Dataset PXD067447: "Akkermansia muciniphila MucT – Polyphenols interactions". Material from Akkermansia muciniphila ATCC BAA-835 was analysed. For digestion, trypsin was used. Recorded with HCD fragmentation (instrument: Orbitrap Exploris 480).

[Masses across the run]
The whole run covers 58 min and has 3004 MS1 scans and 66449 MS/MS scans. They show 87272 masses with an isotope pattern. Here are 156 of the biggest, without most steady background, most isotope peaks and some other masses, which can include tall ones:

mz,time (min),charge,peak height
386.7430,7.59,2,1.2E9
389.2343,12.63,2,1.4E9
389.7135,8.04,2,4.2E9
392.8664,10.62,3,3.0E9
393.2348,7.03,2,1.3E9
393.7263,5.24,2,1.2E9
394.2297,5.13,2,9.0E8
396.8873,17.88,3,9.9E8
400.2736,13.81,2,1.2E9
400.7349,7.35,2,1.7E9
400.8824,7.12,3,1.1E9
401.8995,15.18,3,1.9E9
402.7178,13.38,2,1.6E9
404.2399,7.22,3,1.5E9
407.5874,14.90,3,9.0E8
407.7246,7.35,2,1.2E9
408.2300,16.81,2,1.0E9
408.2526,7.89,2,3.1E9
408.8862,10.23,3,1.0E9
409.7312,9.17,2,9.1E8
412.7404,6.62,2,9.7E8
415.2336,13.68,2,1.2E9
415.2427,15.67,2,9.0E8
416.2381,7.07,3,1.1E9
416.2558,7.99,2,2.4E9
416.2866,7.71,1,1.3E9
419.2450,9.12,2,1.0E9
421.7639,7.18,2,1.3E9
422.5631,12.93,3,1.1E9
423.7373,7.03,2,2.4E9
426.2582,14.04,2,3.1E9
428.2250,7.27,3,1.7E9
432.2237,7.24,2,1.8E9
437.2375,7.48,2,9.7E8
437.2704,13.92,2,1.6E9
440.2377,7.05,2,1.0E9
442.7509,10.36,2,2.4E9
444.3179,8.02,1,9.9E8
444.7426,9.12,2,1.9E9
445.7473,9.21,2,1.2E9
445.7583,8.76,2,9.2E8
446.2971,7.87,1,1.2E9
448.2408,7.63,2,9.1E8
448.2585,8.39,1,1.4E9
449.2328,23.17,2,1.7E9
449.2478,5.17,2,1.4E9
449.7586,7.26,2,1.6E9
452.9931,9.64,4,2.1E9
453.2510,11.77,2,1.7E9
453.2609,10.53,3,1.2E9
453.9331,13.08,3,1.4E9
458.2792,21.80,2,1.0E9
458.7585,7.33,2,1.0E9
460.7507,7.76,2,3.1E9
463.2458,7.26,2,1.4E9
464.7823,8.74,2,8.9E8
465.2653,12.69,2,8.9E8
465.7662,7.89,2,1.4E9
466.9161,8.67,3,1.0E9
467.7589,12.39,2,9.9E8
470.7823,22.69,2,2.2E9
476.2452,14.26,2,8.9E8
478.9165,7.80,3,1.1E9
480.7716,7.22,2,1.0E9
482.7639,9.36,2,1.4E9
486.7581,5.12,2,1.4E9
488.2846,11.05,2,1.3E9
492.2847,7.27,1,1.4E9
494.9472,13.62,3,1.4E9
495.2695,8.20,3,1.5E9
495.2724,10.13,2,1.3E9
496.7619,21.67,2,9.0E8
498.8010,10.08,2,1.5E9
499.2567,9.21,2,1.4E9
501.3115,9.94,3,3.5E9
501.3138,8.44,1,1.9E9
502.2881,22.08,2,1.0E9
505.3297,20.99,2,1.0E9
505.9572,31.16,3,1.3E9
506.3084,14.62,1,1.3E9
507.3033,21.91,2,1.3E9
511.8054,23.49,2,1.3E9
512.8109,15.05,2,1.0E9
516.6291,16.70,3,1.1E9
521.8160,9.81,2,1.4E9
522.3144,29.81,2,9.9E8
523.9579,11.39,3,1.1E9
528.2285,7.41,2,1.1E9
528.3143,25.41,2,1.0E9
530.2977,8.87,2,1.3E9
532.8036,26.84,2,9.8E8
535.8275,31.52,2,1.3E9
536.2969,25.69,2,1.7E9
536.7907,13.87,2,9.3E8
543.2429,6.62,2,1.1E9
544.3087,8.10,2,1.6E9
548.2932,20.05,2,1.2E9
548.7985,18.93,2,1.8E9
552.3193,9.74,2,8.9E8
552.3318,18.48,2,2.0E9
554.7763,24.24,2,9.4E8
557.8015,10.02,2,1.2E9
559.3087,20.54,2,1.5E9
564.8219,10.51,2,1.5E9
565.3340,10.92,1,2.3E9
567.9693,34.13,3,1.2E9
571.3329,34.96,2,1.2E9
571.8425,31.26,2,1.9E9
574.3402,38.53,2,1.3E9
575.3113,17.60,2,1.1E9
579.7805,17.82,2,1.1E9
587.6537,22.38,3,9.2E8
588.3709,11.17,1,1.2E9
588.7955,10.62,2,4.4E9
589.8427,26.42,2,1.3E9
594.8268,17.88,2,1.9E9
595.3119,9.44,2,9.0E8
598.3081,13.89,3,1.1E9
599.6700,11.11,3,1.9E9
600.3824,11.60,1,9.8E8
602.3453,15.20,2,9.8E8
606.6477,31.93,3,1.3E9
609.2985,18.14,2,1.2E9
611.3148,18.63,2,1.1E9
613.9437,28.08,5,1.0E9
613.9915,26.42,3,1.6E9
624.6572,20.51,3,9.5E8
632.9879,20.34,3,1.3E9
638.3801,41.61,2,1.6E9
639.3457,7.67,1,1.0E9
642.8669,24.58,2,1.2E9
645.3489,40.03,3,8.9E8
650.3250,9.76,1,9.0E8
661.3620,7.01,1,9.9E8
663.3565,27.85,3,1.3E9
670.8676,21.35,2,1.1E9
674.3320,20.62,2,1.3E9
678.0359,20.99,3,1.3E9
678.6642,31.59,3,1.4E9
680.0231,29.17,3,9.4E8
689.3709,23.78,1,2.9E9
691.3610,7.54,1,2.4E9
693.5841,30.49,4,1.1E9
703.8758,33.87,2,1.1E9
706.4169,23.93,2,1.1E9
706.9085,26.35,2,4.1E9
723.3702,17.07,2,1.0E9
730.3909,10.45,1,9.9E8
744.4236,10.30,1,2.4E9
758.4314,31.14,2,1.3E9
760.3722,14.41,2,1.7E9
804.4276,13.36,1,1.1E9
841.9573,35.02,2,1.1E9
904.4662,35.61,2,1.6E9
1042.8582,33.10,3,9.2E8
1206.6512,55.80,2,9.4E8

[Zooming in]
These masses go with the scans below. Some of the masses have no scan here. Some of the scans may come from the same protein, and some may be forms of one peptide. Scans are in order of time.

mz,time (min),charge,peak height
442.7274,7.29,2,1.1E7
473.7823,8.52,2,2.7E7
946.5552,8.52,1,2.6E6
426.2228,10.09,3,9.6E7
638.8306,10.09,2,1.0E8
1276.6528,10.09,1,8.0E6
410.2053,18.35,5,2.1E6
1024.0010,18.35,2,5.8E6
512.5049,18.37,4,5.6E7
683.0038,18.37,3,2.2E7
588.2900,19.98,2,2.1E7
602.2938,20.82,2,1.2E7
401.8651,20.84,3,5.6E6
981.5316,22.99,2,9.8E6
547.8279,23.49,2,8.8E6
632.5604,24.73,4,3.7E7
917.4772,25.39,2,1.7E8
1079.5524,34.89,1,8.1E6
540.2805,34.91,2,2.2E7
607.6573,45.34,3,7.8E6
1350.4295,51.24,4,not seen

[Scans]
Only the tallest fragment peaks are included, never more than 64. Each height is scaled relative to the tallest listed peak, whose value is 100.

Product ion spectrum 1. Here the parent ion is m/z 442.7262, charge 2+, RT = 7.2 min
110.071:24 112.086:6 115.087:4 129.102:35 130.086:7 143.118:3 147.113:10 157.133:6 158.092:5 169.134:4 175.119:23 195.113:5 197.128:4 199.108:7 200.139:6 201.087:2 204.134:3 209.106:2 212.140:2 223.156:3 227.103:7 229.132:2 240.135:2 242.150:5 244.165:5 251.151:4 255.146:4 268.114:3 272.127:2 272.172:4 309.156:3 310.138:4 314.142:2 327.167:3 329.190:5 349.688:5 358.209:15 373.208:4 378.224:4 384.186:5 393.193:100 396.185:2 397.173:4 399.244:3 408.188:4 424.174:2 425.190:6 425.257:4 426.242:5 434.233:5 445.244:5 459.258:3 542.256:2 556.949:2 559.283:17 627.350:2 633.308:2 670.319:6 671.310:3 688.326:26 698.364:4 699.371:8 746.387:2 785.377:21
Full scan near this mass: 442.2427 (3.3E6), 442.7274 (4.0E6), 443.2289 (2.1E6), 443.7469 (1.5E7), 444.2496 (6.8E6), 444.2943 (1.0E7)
Marked peaks:
y1: 147.113
y2: 204.134
y4: 358.209
y5: 445.244
y6: 559.283
y7: 688.326
y8: 785.377
y8^2: 393.193
b2: 197.128
y1-H2O: 129.102
y1-NH3: 130.086
y6-NH3: 542.256
y7-H2O: 670.319
y8-H2O^2: 384.186
a2: 169.134
int PE-CO: 199.108
int PE: 227.103
Sequence: VPENSPGGK
Certainty: 0.99

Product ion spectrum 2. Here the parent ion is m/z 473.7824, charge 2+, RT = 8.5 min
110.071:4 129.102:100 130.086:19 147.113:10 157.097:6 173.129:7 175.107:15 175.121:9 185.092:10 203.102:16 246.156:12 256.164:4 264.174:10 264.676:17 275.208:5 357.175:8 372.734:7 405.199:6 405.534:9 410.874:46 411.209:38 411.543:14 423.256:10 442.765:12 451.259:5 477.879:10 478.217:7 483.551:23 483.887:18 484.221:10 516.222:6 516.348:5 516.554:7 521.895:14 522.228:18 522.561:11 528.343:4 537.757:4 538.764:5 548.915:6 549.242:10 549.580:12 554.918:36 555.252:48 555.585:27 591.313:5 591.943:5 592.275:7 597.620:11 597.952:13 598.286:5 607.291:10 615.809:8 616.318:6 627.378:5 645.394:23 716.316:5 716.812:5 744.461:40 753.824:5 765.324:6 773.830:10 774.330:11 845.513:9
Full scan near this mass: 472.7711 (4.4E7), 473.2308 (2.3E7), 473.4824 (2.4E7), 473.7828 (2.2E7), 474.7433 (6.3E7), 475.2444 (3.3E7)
Marked peaks:
y1: 147.113
y2: 275.208
y4: 516.348
y5: 645.394
y6: 744.461
y6^2: 372.734
y7: 845.513
y7^2: 423.256
b2: 203.102
y1-H2O: 129.102
y1-NH3: 130.086
y5-H2O: 627.378
b2-H2O: 185.092
a2: 175.107
int VEQ: 357.175
Sequence: TTVEQLKK
Certainty: 0.99

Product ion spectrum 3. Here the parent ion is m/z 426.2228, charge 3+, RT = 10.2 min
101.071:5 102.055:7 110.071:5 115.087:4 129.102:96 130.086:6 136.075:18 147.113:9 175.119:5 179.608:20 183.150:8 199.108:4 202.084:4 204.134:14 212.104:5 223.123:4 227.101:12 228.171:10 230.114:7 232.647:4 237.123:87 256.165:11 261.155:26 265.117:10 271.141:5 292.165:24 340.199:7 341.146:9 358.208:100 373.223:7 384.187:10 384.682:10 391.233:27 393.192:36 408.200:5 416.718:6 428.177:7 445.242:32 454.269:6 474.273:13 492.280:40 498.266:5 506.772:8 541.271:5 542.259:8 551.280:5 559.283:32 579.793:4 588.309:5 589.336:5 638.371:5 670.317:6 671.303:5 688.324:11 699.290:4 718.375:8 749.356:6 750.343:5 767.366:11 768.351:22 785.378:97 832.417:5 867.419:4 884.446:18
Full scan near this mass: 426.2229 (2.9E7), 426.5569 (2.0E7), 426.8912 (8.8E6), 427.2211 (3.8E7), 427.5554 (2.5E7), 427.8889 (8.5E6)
Relative to scan 1, this peptide measures about 392.21 Da heavier. The peaks in common include that scan's y1, y2, y4, y5, y6, y7, y8 and y8^2. Shifted by that mass: that scan's b2 to 589.336 (b5 here).
Marked peaks:
y1: 147.113
y2: 204.134
y3: 261.155
y4: 358.208
y4^2: 179.608
y5: 445.242
y5^2: 223.123
y6: 559.283
y7: 688.324
y8: 785.378
y8^2: 393.192
y9: 884.446
y10^2: 506.772
y11^2: 588.309
b2: 265.117
b4: 492.280
b5: 589.336
b6: 718.375
b7: 832.417
b7^2: 416.718
y1-H2O: 129.102
y1-NH3: 130.086
y4-H2O: 340.199
y6-H2O: 541.271
y6-NH3: 542.259
y6-H2O^2: 271.141
y7-H2O: 670.317
y7-NH3: 671.303
y8-H2O: 767.366
y8-NH3: 768.351
y8-H2O^2: 384.187
y8-NH3^2: 384.682
y9-NH3: 867.419
y10-NH3^2: 498.266
y11-NH3^2: 579.793
b4-H2O: 474.273
b7-NH3^2: 408.200
a2: 237.123
int PE-CO: 199.108
int NS: 202.084
int PGG: 212.104
int PE: 227.101
int KV: 228.171
int YK: 292.165
int PEN: 341.146
int YKV: 391.233
int PENS: 428.177
int KVPE: 454.269
Imm-E: 102.055
Imm-Y: 136.075
Sequence: TYKVPENSPGGK
Certainty: 0.99

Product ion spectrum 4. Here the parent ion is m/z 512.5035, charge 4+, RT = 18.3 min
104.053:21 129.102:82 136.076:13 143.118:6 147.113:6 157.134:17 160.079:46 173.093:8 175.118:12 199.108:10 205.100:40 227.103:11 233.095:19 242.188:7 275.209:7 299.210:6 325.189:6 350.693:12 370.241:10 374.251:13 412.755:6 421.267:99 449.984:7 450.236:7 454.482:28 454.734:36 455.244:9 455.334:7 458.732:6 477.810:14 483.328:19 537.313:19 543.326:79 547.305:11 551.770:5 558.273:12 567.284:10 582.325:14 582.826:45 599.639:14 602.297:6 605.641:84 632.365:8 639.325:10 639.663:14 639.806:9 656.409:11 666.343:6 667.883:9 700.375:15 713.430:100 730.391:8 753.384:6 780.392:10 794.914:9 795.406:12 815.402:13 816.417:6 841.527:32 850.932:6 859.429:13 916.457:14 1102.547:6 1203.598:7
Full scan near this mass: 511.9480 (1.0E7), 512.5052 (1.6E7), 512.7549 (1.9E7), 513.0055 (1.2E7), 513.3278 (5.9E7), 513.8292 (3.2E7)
Marked peaks:
y1: 175.118
y3: 374.251
y4: 537.313
y5: 700.375
y5^2: 350.693
y6: 815.402
y7: 916.457
y7^2: 458.732
y8: 1102.547
y8^2: 551.770
y9: 1203.598
y9^2: 602.297
y10^2: 666.343
y11^2: 730.391
y12^2: 794.914
y13^2: 859.429
y14^3: 605.641
y14^4: 454.482
y15^3: 639.325
b2: 233.095
y13-NH3^2: 850.932
a2: 205.100
Imm-M: 104.053
Imm-Y: 136.076
y14^4 M+1: 454.734
y15^3 M+1: 639.663
Sequence: MTPEEKKTWTDYYAKR
Certainty: 0.99
Likely interfering peptide: ALKGLPGTIR, charge 2, m/z 513.33; its peaks: b5 483.328, y5 543.326, y6 656.409, y7 713.430, y8 841.527

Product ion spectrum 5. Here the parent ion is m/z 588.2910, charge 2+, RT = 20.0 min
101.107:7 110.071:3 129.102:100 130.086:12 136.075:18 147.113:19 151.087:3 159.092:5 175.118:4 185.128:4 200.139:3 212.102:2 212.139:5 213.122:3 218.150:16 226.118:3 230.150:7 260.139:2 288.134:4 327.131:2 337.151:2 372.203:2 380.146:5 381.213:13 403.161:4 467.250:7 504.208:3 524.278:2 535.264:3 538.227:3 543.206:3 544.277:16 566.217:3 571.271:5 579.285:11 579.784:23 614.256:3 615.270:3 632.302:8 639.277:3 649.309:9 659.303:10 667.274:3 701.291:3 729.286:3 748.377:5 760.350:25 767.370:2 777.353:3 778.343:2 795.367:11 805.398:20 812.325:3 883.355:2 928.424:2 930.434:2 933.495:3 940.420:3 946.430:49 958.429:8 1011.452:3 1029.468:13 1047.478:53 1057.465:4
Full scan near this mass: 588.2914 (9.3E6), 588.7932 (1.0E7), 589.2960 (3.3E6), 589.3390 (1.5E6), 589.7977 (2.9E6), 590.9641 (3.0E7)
Marked peaks:
y1: 147.113
y2: 218.150
y3: 381.213
y4: 544.277
y5: 659.303
y6: 760.350
y7: 946.430
y8: 1047.478
b2: 230.150
b5: 632.302
b6: 795.367
b7: 958.429
b8: 1029.468
y1-H2O: 129.102
y1-NH3: 130.086
y2-H2O: 200.139
y7-H2O: 928.424
b2-H2O: 212.139
b2-NH3: 213.122
b6-H2O: 777.353
b6-NH3: 778.343
b7-H2O: 940.420
b8-H2O: 1011.452
a1: 101.107
a6: 767.370
a7: 930.434
p-H2O^2: 579.285
int TW-CO: 260.139
int TW: 288.134
int YY: 327.131
int TDY: 380.146
int WTD: 403.161
int TWTD: 504.208
int TDYY: 543.206
Imm-Y: 136.075
Imm-W: 159.092
Sequence: KTWTDYYAK
Certainty: 0.99

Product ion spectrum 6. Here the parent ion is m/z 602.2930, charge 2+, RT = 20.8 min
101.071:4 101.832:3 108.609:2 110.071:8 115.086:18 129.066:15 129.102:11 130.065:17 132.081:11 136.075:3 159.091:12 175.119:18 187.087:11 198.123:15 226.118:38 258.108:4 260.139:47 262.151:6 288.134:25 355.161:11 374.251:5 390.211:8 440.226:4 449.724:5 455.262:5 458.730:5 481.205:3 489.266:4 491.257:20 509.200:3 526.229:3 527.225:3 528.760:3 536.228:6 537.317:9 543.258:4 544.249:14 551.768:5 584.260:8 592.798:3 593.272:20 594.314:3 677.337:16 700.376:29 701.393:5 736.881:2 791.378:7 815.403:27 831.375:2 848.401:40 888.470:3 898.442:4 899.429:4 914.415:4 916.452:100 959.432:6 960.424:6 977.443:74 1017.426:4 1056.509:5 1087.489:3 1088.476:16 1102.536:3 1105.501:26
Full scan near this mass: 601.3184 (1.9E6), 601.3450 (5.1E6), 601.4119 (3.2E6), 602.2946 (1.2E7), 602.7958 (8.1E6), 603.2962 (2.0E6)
Compared with scan 4, the neutral mass is about 843.41 Da lighter. The peaks in common include scan 4's y3, y4, y5, y6, y7, y7^2, y8 and y8^2.
Marked peaks:
y1: 175.119
y3: 374.251
y4: 537.317
y5: 700.376
y6: 815.403
y7: 916.452
y7^2: 458.730
y8: 1102.536
y8^2: 551.768
b2: 288.134
y7-H2O: 898.442
y7-NH3: 899.429
y7-H2O^2: 449.724
y8-NH3^2: 543.258
a2: 260.139
Imm-Y: 136.075
Imm-W: 159.091
Sequence: TWTDYYAKR
Certainty: 0.99

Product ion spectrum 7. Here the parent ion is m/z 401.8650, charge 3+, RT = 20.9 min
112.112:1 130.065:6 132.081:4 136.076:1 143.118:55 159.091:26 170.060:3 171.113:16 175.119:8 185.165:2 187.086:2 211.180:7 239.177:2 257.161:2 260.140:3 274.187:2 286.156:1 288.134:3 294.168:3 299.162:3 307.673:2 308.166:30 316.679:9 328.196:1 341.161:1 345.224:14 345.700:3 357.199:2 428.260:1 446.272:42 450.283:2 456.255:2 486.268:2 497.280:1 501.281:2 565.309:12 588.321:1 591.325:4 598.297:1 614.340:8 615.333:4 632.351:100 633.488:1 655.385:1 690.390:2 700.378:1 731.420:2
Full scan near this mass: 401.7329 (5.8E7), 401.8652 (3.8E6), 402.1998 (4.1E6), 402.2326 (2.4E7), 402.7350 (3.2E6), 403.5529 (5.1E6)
Same neutral mass as scan 6, at another charge and at about the same time. The peaks in common include that scan's b2, y1 and y5.
Marked peaks:
y1: 175.119
y5: 700.378
b2: 288.134
a2: 260.140
Imm-Y: 136.076
Imm-W: 159.091
Sequence: TWTDYYAKR
Certainty: 0.90
Likely interfering peptide: AVWTAVR, charge 2, m/z 401.73; its peaks: b2 171.113, y2 274.187, y3 345.224, y4 446.272, y5 632.351, y6 731.420

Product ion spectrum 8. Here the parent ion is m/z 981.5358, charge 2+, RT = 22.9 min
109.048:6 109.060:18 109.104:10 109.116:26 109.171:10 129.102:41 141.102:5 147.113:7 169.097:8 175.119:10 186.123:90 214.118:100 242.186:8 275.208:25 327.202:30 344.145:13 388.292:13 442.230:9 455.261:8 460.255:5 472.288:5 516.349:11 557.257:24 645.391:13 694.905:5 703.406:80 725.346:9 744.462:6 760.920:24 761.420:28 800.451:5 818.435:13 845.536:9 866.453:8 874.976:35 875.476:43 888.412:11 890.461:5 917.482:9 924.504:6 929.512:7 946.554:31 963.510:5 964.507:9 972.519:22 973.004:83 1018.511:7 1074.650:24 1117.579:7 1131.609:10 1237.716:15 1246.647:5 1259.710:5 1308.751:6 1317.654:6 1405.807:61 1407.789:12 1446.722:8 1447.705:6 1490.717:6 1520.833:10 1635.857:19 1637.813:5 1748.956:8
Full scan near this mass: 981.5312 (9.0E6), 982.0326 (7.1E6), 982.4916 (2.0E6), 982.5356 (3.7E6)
Compared with scan 2, this peptide measures about 1015.51 Da heavier. The peaks in common include scan 2's y1, y2, y4, y5 and y6.
Marked peaks:
y1: 147.113
y2: 275.208
y3: 388.292
y4: 516.349
y5: 645.391
y6: 744.462
y8: 946.554
y9: 1074.650
y10: 1237.716
y11: 1308.751
y12: 1405.807
y12^2: 703.406
y13: 1520.833
y13^2: 760.920
y14: 1635.857
y14^2: 818.435
y15: 1748.956
y15^2: 874.976
y16^2: 924.504
b2: 214.118
b3: 327.202
b4: 442.230
b5: 557.257
b7: 725.346
b8: 888.412
b13: 1446.722
y1-H2O: 129.102
y15-NH3^2: 866.453
a2: 186.123
p-H2O^2: 972.519
int PA-CO: 141.102
int PA: 169.097
int LK: 242.186
int IDD: 344.145
int PAYK: 460.255
y13^2 M+1: 761.420
y15^2 M+1: 875.476
Sequence: NVIDDPAYKTTVEQLKK
Certainty: 0.99

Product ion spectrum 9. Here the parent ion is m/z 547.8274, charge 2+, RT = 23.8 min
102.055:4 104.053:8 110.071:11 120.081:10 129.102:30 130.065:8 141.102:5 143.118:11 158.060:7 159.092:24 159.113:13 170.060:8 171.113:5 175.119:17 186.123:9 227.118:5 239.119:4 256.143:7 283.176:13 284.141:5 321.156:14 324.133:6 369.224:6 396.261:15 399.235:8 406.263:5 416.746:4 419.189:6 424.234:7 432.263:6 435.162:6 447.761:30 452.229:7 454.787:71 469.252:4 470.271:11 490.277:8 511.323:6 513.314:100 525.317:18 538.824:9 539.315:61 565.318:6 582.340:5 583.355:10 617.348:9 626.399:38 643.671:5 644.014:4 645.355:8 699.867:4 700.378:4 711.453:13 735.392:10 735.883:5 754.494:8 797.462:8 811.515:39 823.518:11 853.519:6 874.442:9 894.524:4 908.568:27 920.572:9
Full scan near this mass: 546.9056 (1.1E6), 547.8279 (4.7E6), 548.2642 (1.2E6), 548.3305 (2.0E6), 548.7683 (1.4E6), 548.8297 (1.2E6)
Marked peaks:
y1: 175.119
y5: 513.314
y6: 626.399
y7: 754.494
y8: 811.515
y8^2: 406.263
y9: 908.568
y9^2: 454.787
b2: 284.141
b4: 469.252
b5: 582.340
y4-NH3: 399.235
b4-NH3: 452.229
b5-NH3: 565.318
a2: 256.143
p-H2O^2: 538.824
p-NH3^2: 539.315
int GI-CO: 143.118
int GI: 171.113
int GK: 186.123
int PGK: 283.176
int PGKI: 396.261
Imm-W: 159.092
Sequence: WPGKIPAGIR
Certainty: 0.99

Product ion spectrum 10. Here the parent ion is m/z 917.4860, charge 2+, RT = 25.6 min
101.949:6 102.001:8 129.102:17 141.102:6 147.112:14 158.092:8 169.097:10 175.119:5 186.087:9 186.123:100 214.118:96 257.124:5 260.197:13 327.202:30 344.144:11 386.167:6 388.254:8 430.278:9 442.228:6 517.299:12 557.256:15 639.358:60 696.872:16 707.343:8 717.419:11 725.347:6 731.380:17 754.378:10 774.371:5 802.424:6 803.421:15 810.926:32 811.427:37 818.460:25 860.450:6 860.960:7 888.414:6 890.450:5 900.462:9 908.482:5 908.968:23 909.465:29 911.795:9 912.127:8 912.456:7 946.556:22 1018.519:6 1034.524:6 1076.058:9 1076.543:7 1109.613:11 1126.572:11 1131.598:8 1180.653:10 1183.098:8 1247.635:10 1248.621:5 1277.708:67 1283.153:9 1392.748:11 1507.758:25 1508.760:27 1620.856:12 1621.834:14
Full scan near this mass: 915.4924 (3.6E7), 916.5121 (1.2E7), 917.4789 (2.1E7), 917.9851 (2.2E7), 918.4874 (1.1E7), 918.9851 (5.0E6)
Compared with scan 8, this peptide measures about 128.10 Da lighter. Shared peaks include that scan's b2, b3, b4, b5, b7, b8 and y1. Shifted by that mass: that scan's y3 to 260.197 (y2 here), y4 to 388.254 (y3 here), y5 to 517.299 (y4 here), y8 to 818.460 (y7 here), y9 to 946.556 (y8 here).
Marked peaks:
y1: 147.112
y2: 260.197
y3: 388.254
y4: 517.299
y6: 717.419
y7: 818.460
y8: 946.556
y9: 1109.613
y10: 1180.653
y11: 1277.708
y11^2: 639.358
y12: 1392.748
y12^2: 696.872
y13: 1507.758
y13^2: 754.378
y14: 1620.856
y14^2: 810.926
y15^2: 860.450
b2: 214.118
b3: 327.202
b4: 442.228
b5: 557.256
b7: 725.347
b8: 888.414
y1-H2O: 129.102
b7-H2O: 707.343
a2: 186.123
p-H2O^2: 908.482
p-NH3^2: 908.968
int PA-CO: 141.102
int PA: 169.097
int IDD: 344.144
y14^2 M+1: 811.427
p-NH3^2 M+1: 909.465
y13 M+1: 1508.760
Sequence: NVIDDPAYKTTVEQLK
Certainty: 0.99

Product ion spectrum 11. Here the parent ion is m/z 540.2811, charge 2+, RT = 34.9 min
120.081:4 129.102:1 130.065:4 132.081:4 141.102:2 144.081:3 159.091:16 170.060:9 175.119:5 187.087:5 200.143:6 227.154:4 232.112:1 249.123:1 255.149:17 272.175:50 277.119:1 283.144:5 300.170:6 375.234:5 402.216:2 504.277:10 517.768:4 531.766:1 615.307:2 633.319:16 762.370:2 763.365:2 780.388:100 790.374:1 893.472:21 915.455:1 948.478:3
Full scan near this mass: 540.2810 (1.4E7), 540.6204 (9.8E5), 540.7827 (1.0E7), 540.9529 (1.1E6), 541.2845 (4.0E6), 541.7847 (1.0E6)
Marked peaks:
y1: 175.119
y3: 375.234
y4: 504.277
y5: 633.319
y6: 780.388
y7: 893.472
b2: 300.170
y5-H2O: 615.307
y6-H2O: 762.370
y6-NH3: 763.365
a2: 272.175
p-NH3^2: 531.766
int FE-CO: 249.123
int FE: 277.119
Imm-F: 120.081
Imm-W: 159.091
Sequence: WIFEESLR
Certainty: 0.99

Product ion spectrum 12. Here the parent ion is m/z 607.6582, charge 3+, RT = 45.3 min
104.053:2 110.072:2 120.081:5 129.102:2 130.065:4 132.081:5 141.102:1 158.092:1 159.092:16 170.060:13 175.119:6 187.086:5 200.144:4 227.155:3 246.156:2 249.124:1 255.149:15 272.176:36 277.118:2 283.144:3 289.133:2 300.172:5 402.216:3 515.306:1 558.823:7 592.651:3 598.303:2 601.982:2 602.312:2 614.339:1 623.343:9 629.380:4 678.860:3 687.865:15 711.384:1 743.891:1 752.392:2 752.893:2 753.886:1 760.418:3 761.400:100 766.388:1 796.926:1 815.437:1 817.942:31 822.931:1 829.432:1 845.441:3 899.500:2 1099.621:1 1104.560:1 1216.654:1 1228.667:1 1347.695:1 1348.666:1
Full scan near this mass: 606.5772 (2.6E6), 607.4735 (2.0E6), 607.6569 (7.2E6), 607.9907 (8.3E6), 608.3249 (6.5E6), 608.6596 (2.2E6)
Marked peaks:
y1: 175.119
y5: 629.380
y6: 760.418
y8^2: 515.306
y9^2: 558.823
y10^2: 623.343
y11^2: 687.865
y12^2: 761.400
y13^2: 817.942
b2: 300.172
y1-NH3: 158.092
y2-NH3: 289.133
y3-NH3: 402.216
y7-NH3: 899.500
y9-NH3: 1099.621
y10-H2O^2: 614.339
y11-H2O^2: 678.860
y12-H2O^2: 752.392
y12-NH3^2: 752.893
a2: 272.176
p-NH3^3: 601.982
int FE-CO: 249.124
int FE: 277.118
Imm-M: 104.053
Imm-F: 120.081
Imm-W: 159.092
p-NH3^3 M+1: 602.312
Sequence: WIFEESLRMPLIMR
Certainty: 0.99

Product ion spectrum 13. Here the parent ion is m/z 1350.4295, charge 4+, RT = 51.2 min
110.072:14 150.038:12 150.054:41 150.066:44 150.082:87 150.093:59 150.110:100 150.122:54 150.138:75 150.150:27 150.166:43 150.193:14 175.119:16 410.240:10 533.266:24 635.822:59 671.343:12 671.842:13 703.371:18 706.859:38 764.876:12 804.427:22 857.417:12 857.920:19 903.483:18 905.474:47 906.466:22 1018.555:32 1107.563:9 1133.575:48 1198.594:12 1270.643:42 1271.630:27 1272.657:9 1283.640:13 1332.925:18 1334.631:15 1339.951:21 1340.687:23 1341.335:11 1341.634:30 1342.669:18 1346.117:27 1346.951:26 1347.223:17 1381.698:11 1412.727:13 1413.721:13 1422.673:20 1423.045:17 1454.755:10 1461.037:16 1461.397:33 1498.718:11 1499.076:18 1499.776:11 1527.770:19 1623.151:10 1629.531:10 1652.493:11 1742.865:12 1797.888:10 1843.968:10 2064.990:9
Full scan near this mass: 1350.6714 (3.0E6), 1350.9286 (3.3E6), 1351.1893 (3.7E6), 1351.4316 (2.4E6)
Marked peaks: no assignments
Sequence: unidentified

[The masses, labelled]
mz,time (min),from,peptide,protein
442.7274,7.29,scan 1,VPENSPGGK,Sulfatase (B2UR15)
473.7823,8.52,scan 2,TTVEQLKK,Sulfatase (B2UR15)
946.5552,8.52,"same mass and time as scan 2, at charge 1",TTVEQLKK,Sulfatase (B2UR15)
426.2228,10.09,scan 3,TYKVPENSPGGK,Sulfatase (B2UR15)
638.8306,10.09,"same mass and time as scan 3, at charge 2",TYKVPENSPGGK,Sulfatase (B2UR15)
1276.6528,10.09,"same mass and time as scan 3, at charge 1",TYKVPENSPGGK,Sulfatase (B2UR15)
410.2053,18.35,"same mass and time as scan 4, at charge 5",MTPEEKKTWTDYYAKR,Sulfatase (B2UR15)
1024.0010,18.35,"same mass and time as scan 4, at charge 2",MTPEEKKTWTDYYAKR,Sulfatase (B2UR15)
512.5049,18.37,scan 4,MTPEEKKTWTDYYAKR,Sulfatase (B2UR15)
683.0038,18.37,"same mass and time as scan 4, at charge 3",MTPEEKKTWTDYYAKR,Sulfatase (B2UR15)
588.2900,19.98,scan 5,KTWTDYYAK,Sulfatase (B2UR15)
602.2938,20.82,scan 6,TWTDYYAKR,Sulfatase (B2UR15)
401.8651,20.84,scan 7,TWTDYYAKR,Sulfatase (B2UR15)
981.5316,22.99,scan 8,NVIDDPAYKTTVEQLKK,Sulfatase (B2UR15)
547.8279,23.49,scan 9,WPGKIPAGIR,Sulfatase (B2UR15)
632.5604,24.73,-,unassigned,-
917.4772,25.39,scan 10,NVIDDPAYKTTVEQLK,Sulfatase (B2UR15)
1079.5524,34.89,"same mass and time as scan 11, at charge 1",WIFEESLR,Sulfatase (B2UR15)
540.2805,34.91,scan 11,WIFEESLR,Sulfatase (B2UR15)
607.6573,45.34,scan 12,WIFEESLRMPLIMR,Sulfatase (B2UR15)
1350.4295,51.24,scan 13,unassigned,-

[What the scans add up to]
- Scans 1, 2, 3, 4, 5, 6, 7, 8, 9, 10, 11 and 12: 11 peptides of Sulfatase (Amuc_1074, B2UR15). These scans cover residues 288-303, 383-406, 506-522 and 530-541 of its 552 residues.